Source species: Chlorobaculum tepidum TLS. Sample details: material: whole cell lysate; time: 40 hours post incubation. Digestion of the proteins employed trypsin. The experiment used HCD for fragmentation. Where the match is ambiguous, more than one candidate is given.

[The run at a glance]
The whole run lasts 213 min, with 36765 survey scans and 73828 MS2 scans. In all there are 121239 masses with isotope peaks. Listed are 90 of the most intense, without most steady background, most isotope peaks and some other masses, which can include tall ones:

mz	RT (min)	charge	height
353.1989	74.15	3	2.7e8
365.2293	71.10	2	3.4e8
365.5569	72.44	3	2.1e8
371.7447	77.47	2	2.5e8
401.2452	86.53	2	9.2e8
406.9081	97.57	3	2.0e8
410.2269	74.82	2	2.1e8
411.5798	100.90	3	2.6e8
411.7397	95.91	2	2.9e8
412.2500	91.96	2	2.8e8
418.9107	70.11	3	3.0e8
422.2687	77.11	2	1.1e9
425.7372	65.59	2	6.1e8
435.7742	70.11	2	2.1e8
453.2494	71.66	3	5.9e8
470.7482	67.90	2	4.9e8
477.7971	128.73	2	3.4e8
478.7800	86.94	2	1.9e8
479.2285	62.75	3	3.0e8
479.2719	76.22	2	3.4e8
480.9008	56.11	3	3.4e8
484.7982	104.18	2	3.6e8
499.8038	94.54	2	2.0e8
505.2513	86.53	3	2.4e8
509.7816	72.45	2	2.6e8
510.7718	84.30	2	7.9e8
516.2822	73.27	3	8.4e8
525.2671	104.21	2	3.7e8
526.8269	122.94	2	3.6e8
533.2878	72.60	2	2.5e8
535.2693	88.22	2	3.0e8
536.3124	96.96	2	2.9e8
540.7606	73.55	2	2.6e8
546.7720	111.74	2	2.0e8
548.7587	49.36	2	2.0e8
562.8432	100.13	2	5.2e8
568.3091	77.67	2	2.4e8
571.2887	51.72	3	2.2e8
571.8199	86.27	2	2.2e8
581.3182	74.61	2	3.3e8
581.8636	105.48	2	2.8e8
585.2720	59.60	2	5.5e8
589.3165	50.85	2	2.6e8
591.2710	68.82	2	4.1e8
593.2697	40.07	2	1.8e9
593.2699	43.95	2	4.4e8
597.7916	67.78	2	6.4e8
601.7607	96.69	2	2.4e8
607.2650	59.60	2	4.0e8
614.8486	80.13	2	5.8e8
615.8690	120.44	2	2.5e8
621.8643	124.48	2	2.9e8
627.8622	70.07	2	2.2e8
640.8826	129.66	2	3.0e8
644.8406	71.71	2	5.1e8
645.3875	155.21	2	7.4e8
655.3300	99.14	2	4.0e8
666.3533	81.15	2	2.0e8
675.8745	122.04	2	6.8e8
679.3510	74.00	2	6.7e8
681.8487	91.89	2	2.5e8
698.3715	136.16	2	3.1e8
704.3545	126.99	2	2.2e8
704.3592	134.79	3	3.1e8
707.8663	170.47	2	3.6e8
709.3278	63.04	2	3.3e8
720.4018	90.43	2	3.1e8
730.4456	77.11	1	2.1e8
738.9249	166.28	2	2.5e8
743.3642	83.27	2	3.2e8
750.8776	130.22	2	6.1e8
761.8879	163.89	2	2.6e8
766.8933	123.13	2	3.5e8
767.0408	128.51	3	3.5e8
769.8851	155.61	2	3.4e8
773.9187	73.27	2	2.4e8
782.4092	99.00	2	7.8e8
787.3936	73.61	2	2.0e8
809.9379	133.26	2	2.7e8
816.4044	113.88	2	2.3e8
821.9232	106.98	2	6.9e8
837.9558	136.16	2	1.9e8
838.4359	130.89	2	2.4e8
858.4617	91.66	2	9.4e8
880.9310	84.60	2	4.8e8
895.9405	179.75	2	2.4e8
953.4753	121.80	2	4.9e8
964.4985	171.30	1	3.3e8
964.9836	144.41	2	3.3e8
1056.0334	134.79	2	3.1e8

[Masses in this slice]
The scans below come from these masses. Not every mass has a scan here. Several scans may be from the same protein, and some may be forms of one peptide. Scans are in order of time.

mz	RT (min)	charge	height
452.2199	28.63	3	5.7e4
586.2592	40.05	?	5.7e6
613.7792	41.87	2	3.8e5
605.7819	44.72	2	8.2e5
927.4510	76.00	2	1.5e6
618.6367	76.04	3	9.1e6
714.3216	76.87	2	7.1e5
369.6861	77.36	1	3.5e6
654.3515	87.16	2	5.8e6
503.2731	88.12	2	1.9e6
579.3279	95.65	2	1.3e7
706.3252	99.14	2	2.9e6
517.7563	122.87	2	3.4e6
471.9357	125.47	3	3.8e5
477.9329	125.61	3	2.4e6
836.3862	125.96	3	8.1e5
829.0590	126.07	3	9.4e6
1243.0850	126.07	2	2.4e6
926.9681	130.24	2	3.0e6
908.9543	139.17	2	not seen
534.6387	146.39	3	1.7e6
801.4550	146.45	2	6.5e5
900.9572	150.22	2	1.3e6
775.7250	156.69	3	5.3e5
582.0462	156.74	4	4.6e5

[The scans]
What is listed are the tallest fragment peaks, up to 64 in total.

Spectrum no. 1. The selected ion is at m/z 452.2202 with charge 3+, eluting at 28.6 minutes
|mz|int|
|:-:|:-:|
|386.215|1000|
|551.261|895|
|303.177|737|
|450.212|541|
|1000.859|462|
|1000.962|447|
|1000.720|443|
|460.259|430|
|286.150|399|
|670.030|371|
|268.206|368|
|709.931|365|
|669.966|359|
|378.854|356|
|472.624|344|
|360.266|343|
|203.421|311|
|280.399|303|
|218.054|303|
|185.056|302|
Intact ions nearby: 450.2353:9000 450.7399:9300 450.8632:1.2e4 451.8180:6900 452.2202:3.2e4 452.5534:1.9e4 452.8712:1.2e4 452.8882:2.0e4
Peptide candidates:
* KM(ox)LATNETM(ox)QR 90%
Protein: Polysulfide reductase, subunit B, putative (CT2241, Q8KAC2)
Fragment assignments: 286.150 -> y2-17, 303.177 -> y2, 386.215 -> y3-64, 450.212 -> y3, 460.259 -> b4, 551.261 -> y4

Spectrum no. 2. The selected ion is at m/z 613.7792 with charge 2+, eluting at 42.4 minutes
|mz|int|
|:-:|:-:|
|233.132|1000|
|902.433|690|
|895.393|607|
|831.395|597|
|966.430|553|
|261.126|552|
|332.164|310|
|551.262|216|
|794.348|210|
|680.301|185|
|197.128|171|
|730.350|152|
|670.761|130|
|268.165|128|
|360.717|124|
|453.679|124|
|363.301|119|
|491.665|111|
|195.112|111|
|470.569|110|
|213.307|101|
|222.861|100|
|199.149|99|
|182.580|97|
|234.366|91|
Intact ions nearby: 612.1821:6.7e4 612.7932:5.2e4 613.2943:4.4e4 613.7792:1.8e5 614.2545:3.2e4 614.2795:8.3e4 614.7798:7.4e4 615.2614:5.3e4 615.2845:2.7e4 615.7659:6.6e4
Peptide candidates:
* M(ox)LATNETM(ox)QR 99%
Protein: Polysulfide reductase, subunit B, putative (CT2241, Q8KAC2)
Fragment assignments: 197.128 -> b2-64, 233.132 -> a2, 261.126 -> b2, 268.165 -> b3-64, 332.164 -> b3, 551.262 -> y4, 680.301 -> y5, 730.350 -> y6-64, 794.348 -> y6, 831.395 -> y7-64, 895.393 -> y7, 902.433 -> y8-64, 966.430 -> y8

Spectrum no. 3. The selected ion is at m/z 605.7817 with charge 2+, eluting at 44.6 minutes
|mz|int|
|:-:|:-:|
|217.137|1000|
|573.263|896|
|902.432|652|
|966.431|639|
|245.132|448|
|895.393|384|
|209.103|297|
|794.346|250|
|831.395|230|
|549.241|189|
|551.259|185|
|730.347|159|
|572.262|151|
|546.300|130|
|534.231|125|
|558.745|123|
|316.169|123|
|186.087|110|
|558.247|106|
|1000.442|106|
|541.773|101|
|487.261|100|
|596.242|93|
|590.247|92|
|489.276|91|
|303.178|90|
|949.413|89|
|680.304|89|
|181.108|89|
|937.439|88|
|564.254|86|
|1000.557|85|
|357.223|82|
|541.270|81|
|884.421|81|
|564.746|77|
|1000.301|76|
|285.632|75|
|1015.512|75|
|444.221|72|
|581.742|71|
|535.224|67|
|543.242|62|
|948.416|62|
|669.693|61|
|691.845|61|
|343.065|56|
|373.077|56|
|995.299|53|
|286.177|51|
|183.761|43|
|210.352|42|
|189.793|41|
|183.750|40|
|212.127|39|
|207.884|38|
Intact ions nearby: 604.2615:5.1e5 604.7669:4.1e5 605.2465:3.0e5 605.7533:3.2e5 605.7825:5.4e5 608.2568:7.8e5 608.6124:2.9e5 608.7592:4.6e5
Compared with scan 2, the neutral mass is about 15.99 Da lighter. Recurring here: that scan's y4, y5, y6, y7 and y8. Moved by the same mass: that scan's b2 to 245.132, b3 to 316.169.
Peptide candidates:
* MLATNETM(ox)QR 99%
Protein: Polysulfide reductase, subunit B, putative (CT2241, Q8KAC2)
Fragment assignments: 217.137 -> a2, 245.132 -> b2, 286.177 -> int LAT, 303.178 -> y2, 316.169 -> b3, 487.261 -> y4-64, 534.231 -> y4-17, 551.259 -> y4, 680.304 -> y5, 730.347 -> y6-64, 794.346 -> y6, 831.395 -> y7-64, 895.393 -> y7, 902.432 -> y8-64, 948.416 -> y8-18, 949.413 -> y8-17, 966.431 -> y8, 1015.512 -> y9-64

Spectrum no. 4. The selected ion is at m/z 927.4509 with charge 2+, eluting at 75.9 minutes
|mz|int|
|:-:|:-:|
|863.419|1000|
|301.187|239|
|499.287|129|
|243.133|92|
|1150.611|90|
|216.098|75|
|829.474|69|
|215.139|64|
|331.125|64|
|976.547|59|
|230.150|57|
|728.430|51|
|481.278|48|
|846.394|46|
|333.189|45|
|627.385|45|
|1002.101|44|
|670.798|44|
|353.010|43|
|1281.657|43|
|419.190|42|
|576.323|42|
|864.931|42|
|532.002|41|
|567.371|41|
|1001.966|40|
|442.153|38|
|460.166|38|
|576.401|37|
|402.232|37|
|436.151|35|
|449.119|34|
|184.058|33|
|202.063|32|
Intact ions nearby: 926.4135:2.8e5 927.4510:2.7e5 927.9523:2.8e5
Peptide candidates:
* LENTDMSSFTTKPTPGK 99%
Protein: Polysulfide reductase, subunit B, putative (CT2241, Q8KAC2)
Fragment assignments: 215.139 -> a2, 243.133 -> b2, 301.187 -> y3, 331.125 -> int NTD, 402.232 -> y4, 460.166 -> int ENTD, 481.278 -> y5-18, 499.287 -> y5, 627.385 -> y6, 728.430 -> y7, 829.474 -> y8, 976.547 -> y9, 1150.611 -> y11, 1281.657 -> y12

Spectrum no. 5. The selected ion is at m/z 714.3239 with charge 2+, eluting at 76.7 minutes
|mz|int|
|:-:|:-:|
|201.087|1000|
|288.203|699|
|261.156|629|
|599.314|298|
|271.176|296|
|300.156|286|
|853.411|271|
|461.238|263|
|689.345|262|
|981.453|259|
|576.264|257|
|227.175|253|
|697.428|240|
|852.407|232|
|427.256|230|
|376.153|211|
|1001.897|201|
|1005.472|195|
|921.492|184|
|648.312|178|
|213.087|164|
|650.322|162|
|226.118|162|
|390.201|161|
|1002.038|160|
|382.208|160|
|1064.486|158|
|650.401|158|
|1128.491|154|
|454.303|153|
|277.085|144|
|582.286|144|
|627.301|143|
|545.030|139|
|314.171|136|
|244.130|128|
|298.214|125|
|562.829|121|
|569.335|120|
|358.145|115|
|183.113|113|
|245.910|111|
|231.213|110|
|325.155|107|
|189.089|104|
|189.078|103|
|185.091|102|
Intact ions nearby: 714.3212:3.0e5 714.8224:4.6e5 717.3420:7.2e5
Peptide candidates:
* AEVM(ox)EYLDAENK 99%
Protein: Ribosome-binding factor A (rbfA, Q8KFT0)
Fragment assignments: 201.087 -> b2, 244.130 -> y2-17, 261.156 -> y2, 300.156 -> b3, 358.145 -> int EVM(ox)-18, 376.153 -> int EVM(ox), 390.201 -> y3, 461.238 -> y4, 576.264 -> y5, 689.345 -> y6, 852.407 -> y7, 981.453 -> y8, 1064.486 -> y9-64, 1128.491 -> y9

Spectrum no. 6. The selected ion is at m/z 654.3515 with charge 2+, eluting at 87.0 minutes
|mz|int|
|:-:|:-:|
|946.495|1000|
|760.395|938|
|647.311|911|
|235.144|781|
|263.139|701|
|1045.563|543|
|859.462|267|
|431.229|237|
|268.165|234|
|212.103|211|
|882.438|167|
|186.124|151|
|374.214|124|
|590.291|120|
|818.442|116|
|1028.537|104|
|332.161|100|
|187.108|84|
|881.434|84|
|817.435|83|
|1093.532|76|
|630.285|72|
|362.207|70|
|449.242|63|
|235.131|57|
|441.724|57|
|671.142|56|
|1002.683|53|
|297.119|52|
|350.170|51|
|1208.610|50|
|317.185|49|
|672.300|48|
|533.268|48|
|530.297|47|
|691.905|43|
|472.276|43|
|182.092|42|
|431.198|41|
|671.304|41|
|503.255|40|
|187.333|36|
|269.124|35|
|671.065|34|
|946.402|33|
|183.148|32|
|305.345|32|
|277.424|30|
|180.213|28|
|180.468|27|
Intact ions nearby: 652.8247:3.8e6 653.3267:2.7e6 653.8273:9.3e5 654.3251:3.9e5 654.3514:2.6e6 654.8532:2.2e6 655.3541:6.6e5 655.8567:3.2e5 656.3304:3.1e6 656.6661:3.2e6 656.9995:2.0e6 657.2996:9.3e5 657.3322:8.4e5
Peptide candidates:
* VYVSVIGSEAQR 99%
Protein: Ribosome-binding factor A (rbfA, Q8KFT0)
Fragment assignments: 187.108 -> int VS, 235.144 -> a2, 263.139 -> b2, 332.161 -> int YVS-18, 350.170 -> int YVS, 362.207 -> b3, 374.214 -> y3, 431.229 -> b4-18, 449.242 -> b4, 503.255 -> y4, 530.297 -> b5-18, 590.291 -> y5, 630.285 -> y6-17, 647.311 -> y6, 760.395 -> y7, 859.462 -> y8, 946.495 -> y9, 1028.537 -> y10-17, 1045.563 -> y10

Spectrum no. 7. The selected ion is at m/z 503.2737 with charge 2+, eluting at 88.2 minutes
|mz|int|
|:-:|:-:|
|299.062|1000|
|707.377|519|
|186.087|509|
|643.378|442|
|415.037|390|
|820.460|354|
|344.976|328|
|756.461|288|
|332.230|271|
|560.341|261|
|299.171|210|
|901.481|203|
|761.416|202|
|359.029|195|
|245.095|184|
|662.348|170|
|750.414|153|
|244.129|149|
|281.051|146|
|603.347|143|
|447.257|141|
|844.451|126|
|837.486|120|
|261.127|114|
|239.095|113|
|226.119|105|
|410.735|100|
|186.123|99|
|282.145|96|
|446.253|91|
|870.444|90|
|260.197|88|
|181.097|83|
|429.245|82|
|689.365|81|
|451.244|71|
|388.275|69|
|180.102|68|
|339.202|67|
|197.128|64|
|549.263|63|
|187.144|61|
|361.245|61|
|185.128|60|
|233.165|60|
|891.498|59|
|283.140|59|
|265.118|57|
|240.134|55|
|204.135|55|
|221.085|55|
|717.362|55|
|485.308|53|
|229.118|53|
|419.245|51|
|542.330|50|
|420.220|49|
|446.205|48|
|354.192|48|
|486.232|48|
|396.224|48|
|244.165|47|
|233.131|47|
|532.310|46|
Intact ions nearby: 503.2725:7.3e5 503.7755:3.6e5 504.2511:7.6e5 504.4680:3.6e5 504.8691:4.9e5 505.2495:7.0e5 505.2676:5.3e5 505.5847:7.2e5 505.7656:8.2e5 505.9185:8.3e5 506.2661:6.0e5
Peptide candidates: none found

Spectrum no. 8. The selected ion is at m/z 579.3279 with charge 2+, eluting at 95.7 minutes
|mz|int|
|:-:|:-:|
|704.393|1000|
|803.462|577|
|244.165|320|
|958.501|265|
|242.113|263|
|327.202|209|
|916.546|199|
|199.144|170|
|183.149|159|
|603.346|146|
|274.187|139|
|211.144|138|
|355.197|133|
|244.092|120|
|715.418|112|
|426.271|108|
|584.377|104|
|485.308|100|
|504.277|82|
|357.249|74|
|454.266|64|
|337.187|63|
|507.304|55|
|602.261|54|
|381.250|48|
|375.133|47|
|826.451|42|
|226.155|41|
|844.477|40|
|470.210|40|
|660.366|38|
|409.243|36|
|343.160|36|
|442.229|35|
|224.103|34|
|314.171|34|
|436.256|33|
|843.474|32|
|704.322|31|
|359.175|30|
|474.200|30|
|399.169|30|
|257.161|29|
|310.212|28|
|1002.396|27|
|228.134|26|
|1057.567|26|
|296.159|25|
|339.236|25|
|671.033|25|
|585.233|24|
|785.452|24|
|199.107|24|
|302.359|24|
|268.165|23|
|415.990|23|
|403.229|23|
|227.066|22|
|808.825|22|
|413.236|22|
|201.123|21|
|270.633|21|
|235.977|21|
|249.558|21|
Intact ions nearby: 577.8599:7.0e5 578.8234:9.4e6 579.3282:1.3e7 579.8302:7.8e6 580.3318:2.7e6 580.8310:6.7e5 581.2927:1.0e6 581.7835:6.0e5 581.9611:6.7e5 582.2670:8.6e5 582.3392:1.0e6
Peptide candidates:
* SGPLVTVTEVR 99%
Protein: Ribosome-binding factor A (rbfA, Q8KFT0)
Fragment assignments: 183.149 -> int PL-28, 201.123 -> int VT, 211.144 -> int PL, 224.103 -> b3-18, 242.113 -> b3, 257.161 -> y2-17, 268.165 -> int GPL, 274.187 -> y2, 310.212 -> int PLV, 327.202 -> a4, 337.187 -> b4-18, 355.197 -> b4, 403.229 -> y3, 426.271 -> a5, 436.256 -> b5-18, 454.266 -> b5, 504.277 -> y4, 507.304 -> y9^2, 603.346 -> y5, 704.393 -> y6, 785.452 -> y7-18, 803.462 -> y7, 916.546 -> y8
Probable co-eluting peptide: VVDQMVGALPK (2+), giving 199.144 -> b2, 244.165 -> y2, 314.171 -> b3, 357.249 -> y3, 442.229 -> b4, 485.308 -> y5, 584.377 -> y6, 715.418 -> y7, 843.474 -> y8, 958.501 -> y9, 1057.567 -> y10

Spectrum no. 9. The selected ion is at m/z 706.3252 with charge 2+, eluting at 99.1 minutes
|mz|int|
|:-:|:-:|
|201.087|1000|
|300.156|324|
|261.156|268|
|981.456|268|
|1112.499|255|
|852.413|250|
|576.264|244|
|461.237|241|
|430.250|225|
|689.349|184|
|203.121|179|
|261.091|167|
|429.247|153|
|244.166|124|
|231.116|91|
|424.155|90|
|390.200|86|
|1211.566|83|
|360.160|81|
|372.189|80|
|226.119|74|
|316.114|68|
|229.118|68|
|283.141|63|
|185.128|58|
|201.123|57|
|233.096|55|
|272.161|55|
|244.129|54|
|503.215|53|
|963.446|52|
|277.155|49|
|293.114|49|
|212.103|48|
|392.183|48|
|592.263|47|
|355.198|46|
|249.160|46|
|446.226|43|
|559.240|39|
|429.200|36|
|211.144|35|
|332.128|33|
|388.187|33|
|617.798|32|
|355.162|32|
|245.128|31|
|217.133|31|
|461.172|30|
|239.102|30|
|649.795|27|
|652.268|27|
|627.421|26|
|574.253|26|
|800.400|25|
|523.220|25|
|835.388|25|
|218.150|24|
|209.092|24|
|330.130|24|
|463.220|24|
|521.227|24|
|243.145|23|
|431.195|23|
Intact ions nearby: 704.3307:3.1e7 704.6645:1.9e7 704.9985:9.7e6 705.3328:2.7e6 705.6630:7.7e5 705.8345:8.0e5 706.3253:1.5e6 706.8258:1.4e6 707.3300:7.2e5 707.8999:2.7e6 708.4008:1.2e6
Against scan 5, the neutral mass is about 16.00 Da lighter. Shared peaks include that scan's b3, y2, y3, y4, y5, y6, y7 and y8. Shifted by that mass: that scan's y9 to 1112.499.
Peptide candidates:
* AEVMEYLDAENK 99%
Protein: Ribosome-binding factor A (rbfA, Q8KFT0)
Fragment assignments: 201.087 -> b2, 201.123 -> int EV-28, 203.121 -> int VM-28, 229.118 -> int EV, 231.116 -> int VM, 233.096 -> int ME-28, 243.145 -> y2-18, 244.129 -> y2-17, 249.160 -> int YL-28, 261.091 -> int ME, 261.156 -> y2, 272.161 -> a3, 277.155 -> int YL, 293.114 -> int EY, 300.156 -> b3, 316.114 -> int DAE, 360.160 -> int EVM, 372.189 -> y3-18, 390.200 -> y3, 392.183 -> int YLD, 424.155 -> int MEY, 429.200 -> int LDAE, 431.195 -> b4, 461.237 -> y4, 463.220 -> int YLDA, 521.227 -> int EYLD, 523.220 -> int VMEY, 559.240 -> y5-17, 576.264 -> y5, 689.349 -> y6, 835.388 -> y7-17, 852.413 -> y7, 963.446 -> y8-18, 981.456 -> y8, 1112.499 -> y9, 1211.566 -> y10

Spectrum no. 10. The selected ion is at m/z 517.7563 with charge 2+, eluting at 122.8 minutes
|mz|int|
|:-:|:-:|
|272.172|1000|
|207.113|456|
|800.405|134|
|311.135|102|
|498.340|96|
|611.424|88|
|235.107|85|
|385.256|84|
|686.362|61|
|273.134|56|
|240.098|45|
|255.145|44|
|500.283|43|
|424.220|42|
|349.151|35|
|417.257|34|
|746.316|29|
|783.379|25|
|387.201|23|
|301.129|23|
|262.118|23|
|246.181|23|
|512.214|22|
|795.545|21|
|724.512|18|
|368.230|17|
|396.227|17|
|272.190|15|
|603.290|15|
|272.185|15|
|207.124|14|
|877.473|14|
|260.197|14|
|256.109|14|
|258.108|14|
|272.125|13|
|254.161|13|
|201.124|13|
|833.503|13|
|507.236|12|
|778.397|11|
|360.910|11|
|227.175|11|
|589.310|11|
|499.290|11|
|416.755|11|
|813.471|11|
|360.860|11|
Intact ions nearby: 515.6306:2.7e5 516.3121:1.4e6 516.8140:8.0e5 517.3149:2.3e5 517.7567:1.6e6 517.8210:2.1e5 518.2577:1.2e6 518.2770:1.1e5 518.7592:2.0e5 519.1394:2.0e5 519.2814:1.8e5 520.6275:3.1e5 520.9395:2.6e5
Peptide candidates:
* SFNWLDPR 99%
Protein: Polysulfide reductase, subunit B, putative (CT2241, Q8KAC2)
Fragment assignments: 207.113 -> a2, 235.107 -> b2, 254.161 -> y2-18, 255.145 -> y2-17, 262.118 -> int FN, 272.172 -> y2, 273.134 -> int NW-28, 301.129 -> int NW, 349.151 -> b3, 387.201 -> y3, 500.283 -> y4, 686.362 -> y5, 746.316 -> b6-17, 783.379 -> y6-17, 800.405 -> y6

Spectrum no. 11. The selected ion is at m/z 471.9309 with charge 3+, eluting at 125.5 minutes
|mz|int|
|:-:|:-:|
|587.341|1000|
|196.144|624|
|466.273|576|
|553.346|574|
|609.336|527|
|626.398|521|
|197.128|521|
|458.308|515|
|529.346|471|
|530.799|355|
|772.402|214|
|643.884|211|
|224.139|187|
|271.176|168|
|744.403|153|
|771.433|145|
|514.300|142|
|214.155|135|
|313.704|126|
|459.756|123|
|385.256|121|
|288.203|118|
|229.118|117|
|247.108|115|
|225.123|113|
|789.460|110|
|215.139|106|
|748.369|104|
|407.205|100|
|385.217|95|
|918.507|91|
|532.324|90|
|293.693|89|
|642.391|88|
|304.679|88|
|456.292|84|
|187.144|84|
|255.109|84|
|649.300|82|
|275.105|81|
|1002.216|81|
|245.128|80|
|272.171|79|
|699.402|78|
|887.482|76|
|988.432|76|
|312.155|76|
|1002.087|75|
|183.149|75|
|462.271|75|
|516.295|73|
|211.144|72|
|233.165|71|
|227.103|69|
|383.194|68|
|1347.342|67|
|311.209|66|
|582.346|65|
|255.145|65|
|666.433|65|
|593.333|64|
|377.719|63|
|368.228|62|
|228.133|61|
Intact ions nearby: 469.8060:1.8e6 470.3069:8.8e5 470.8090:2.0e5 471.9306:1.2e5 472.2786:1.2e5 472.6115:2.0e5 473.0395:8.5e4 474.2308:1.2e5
Peptide candidates:
* (pyro)-ELSAIFEKELPR 50%
Protein: Ribosome-binding factor A (rbfA, Q8KFT0), if the peptide is right
Fragment assignments: 197.128 -> a2, 225.123 -> b2, 255.145 -> y2-17, 272.171 -> y2, 312.155 -> b3, 368.228 -> y3-17, 383.194 -> b4, 385.256 -> y3, 459.756 -> y7^2, 514.300 -> y4, 516.295 -> y8^2, 642.391 -> y5, 771.433 -> y6, 772.402 -> b7, 918.507 -> y7

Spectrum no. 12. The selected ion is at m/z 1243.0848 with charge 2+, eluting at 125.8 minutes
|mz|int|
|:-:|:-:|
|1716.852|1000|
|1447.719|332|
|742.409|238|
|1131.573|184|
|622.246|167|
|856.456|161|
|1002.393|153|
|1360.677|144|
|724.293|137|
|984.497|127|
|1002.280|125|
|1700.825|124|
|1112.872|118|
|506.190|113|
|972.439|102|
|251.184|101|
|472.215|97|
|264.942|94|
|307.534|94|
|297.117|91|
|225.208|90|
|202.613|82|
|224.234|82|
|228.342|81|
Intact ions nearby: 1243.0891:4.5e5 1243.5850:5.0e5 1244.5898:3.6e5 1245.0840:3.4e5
Peptide candidates:
* SGYENAFPTASTQFQNPEVLER 90%
Protein: Polysulfide reductase, subunit B, putative (CT2241, Q8KAC2)
Fragment assignments: 622.246 -> b6, 742.409 -> y6, 856.456 -> y7, 984.497 -> y8, 1131.573 -> y9, 1360.677 -> y11, 1447.719 -> y12, 1716.852 -> y15

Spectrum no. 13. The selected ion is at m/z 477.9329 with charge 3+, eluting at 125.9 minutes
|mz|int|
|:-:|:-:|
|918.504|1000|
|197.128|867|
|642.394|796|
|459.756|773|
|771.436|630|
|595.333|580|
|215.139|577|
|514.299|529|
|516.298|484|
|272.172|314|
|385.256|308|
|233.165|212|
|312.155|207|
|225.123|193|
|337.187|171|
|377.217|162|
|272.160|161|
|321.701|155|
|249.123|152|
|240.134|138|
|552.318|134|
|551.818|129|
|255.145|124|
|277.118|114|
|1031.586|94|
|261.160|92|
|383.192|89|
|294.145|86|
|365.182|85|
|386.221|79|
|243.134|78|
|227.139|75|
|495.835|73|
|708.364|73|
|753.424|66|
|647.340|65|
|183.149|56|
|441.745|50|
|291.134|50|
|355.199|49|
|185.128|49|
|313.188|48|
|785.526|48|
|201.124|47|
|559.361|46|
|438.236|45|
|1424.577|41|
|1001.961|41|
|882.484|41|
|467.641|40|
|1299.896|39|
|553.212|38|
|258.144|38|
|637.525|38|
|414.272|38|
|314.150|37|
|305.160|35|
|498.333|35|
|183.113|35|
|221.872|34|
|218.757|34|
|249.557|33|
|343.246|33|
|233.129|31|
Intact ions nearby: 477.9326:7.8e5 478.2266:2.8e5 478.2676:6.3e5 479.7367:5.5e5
Peptide candidates:
* ELSAIFEKELPR 99%
Protein: Ribosome-binding factor A (rbfA, Q8KFT0)
Fragment assignments: 183.113 -> int LS-18, 185.128 -> int AI, 201.124 -> int LS, 215.139 -> a2, 225.123 -> b2-18, 233.165 -> int IF-28, 240.134 -> int EK-18, 243.134 -> b2, 249.123 -> int FE-28, 255.145 -> y2-17, 258.144 -> int EK, 261.160 -> int IF, 272.160 -> int LSA, 272.172 -> y2, 277.118 -> int FE, 312.155 -> b3-18, 313.188 -> y5-17^2, 321.701 -> y5^2, 377.217 -> y6-18^2, 383.192 -> b4-18, 385.256 -> y3, 386.221 -> y6^2, 514.299 -> y4, 516.298 -> y8^2, 551.818 -> y9^2, 552.318 -> y9^2 13C, 595.333 -> y10^2, 642.394 -> y5, 753.424 -> y6-18, 771.436 -> y6, 1031.586 -> y8

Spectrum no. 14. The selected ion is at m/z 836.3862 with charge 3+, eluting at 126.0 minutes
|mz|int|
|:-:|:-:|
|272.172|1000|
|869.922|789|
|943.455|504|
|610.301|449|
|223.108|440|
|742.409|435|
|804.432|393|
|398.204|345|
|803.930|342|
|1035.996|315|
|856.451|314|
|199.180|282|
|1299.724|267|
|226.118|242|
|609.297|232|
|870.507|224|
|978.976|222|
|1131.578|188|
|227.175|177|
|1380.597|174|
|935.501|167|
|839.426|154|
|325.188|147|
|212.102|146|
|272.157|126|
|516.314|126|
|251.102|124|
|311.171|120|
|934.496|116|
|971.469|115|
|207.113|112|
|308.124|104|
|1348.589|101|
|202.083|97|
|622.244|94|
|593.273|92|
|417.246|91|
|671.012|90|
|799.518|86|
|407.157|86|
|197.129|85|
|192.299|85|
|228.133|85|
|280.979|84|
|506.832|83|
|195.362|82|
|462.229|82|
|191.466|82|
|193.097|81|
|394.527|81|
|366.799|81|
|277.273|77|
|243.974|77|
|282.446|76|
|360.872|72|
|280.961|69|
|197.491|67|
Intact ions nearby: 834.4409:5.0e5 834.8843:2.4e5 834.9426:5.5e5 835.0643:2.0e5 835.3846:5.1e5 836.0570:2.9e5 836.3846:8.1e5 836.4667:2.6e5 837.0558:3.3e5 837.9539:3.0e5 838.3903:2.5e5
Peptide candidates: unidentified

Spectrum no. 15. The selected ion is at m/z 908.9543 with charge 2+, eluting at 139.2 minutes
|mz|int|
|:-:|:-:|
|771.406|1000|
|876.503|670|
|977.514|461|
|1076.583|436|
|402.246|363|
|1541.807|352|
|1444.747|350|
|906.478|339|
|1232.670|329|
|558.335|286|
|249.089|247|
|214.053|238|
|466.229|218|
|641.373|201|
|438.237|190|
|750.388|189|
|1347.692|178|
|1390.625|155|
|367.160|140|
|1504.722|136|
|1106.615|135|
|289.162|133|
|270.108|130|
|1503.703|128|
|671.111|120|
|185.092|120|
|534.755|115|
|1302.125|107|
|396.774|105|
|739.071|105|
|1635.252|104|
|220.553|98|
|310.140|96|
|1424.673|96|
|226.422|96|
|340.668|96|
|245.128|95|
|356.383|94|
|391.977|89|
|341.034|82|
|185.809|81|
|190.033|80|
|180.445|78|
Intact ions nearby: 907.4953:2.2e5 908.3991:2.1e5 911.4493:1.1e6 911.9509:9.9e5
Peptide candidates:
* M(ox)QPPDGVVAGVVNAFGSR 90%
Protein: Uncharacterized protein (CT0572.1, Q4W552)
Fragment assignments: 270.108 -> int PDG, 310.140 -> int PPD, 367.160 -> int PPDG, 466.229 -> int PPDGV, 750.388 -> y7, 771.406 -> y16^2, 906.478 -> y9, 977.514 -> y10, 1076.583 -> y11, 1232.670 -> y13, 1347.692 -> y14, 1444.747 -> y15, 1541.807 -> y16

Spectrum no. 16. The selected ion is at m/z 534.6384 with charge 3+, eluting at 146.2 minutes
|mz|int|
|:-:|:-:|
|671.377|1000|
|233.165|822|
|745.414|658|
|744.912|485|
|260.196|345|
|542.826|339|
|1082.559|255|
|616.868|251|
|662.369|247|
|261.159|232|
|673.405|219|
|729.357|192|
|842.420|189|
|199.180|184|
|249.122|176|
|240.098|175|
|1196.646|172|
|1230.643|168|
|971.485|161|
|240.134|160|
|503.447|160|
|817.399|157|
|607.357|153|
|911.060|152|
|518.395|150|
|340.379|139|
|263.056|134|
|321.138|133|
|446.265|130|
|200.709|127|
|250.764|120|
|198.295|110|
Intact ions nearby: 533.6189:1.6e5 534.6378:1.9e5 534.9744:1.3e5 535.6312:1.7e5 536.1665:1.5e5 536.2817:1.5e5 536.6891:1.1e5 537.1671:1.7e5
Peptide candidates:
* LFEQANRIEQLLK 90%
Protein: Ribosome-binding factor A (rbfA, Q8KFT0)
Fragment assignments: 233.165 -> a2, 260.196 -> y2, 261.159 -> b2, 542.826 -> y9^2, 662.369 -> y11-18^2, 671.377 -> y11^2, 744.912 -> y12^2, 745.414 -> y12^2 13C, 842.420 -> b7-17

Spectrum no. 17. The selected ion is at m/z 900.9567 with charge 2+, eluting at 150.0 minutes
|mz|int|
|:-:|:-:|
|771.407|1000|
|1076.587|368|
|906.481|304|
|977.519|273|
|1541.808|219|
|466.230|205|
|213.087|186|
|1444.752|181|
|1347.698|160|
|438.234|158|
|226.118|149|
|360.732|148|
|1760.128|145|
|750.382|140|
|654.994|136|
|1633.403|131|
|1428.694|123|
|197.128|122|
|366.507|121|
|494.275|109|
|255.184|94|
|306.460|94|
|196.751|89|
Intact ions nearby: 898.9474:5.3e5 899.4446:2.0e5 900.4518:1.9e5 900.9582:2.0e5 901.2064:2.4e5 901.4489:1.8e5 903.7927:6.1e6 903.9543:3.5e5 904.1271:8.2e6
Relative to scan 15, the neutral mass is about 16.00 Da lighter. The peaks in common include scan 15's y7, y9, y10, y11, y14, y15, y16 and y16^2.
Peptide candidates:
* MQPPDGVVAGVVNAFGSR 90%
Protein: Uncharacterized protein (CT0572.1, Q4W552)
Fragment assignments: 213.087 -> int PD, 226.118 -> int QP, 466.230 -> int PPDGV, 750.382 -> y7, 771.407 -> y16^2, 906.481 -> y9, 977.519 -> y10, 1076.587 -> y11, 1347.698 -> y14, 1444.752 -> y15, 1541.808 -> y16

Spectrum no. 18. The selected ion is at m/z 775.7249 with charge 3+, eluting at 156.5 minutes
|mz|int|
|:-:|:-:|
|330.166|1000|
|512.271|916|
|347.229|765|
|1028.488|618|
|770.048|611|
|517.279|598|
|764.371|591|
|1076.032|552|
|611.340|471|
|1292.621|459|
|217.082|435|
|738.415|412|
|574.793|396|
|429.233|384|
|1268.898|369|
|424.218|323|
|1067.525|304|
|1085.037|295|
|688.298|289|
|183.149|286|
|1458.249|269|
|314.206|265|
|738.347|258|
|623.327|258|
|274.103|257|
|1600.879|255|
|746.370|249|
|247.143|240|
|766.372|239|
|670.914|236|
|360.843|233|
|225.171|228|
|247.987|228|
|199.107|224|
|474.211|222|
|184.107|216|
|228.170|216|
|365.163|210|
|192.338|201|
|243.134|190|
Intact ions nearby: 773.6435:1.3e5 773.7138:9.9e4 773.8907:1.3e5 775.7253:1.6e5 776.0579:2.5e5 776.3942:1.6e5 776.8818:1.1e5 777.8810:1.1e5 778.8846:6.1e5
Peptide candidates:
* RIPELEFYEDRLFEQANR 90%
Protein: Ribosome-binding factor A (rbfA, Q8KFT0)
Fragment assignments: 517.279 -> y8^2, 574.793 -> y9^2, 738.415 -> b6, 764.371 -> y6, 770.048 -> p-17^3, 1028.488 -> y16^2, 1067.525 -> b17-17^2, 1076.032 -> b17^2, 1085.037 -> y17^2, 1292.621 -> b10

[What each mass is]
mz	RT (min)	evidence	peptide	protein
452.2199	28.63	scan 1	KM(ox)LATNETM(ox)QR	Polysulfide reductase, subunit B, putative (Q8KAC2)
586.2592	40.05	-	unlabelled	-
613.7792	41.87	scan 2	M(ox)LATNETM(ox)QR	Polysulfide reductase, subunit B, putative (Q8KAC2)
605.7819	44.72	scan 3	MLATNETM(ox)QR	Polysulfide reductase, subunit B, putative (Q8KAC2)
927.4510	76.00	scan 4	LENTDMSSFTTKPTPGK	Polysulfide reductase, subunit B, putative (Q8KAC2)
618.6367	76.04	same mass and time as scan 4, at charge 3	LENTDMSSFTTKPTPGK	Polysulfide reductase, subunit B, putative (Q8KAC2)
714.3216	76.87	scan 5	AEVM(ox)EYLDAENK	rbfA
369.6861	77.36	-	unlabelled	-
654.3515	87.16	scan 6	VYVSVIGSEAQR	rbfA
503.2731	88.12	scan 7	unlabelled	-
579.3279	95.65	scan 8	SGPLVTVTEVR	rbfA
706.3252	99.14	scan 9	AEVMEYLDAENK	rbfA
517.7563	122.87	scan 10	SFNWLDPR	Polysulfide reductase, subunit B, putative (Q8KAC2)
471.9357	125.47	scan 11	(pyro)-ELSAIFEKELPR (only a guess)	rbfA, if the peptide is right
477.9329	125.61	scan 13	ELSAIFEKELPR	rbfA
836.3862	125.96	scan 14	unlabelled	-
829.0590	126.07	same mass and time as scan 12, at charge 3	SGYENAFPTASTQFQNPEVLER	Polysulfide reductase, subunit B, putative (Q8KAC2)
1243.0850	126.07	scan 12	SGYENAFPTASTQFQNPEVLER	Polysulfide reductase, subunit B, putative (Q8KAC2)
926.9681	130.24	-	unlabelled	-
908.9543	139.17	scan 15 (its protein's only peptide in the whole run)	M(ox)QPPDGVVAGVVNAFGSR	Uncharacterized protein (Q4W552) (rests on one peptide)
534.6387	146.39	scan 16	LFEQANRIEQLLK	rbfA
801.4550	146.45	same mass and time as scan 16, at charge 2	LFEQANRIEQLLK	rbfA
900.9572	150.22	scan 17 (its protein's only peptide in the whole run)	MQPPDGVVAGVVNAFGSR	Uncharacterized protein (Q4W552) (rests on one peptide)
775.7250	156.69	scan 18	RIPELEFYEDRLFEQANR	rbfA
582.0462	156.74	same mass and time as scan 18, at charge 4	RIPELEFYEDRLFEQANR	rbfA

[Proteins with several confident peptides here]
- Scans 1, 2, 3, 4, 10 and 12: 5 peptides of Polysulfide reductase, subunit B, putative (CT2241, Q8KAC2). These scans cover residues 32-48, 93-114, 168-175 and 234-244 of its 258 residues.
- Scans 5, 6, 8, 9, 13, 16 and 18: 6 peptides of Ribosome-binding factor A (rbfA, Q8KFT0). These scans cover residues 15-37, 47-70 and 86-109 of its 120 residues. Scan 11 may belong here too.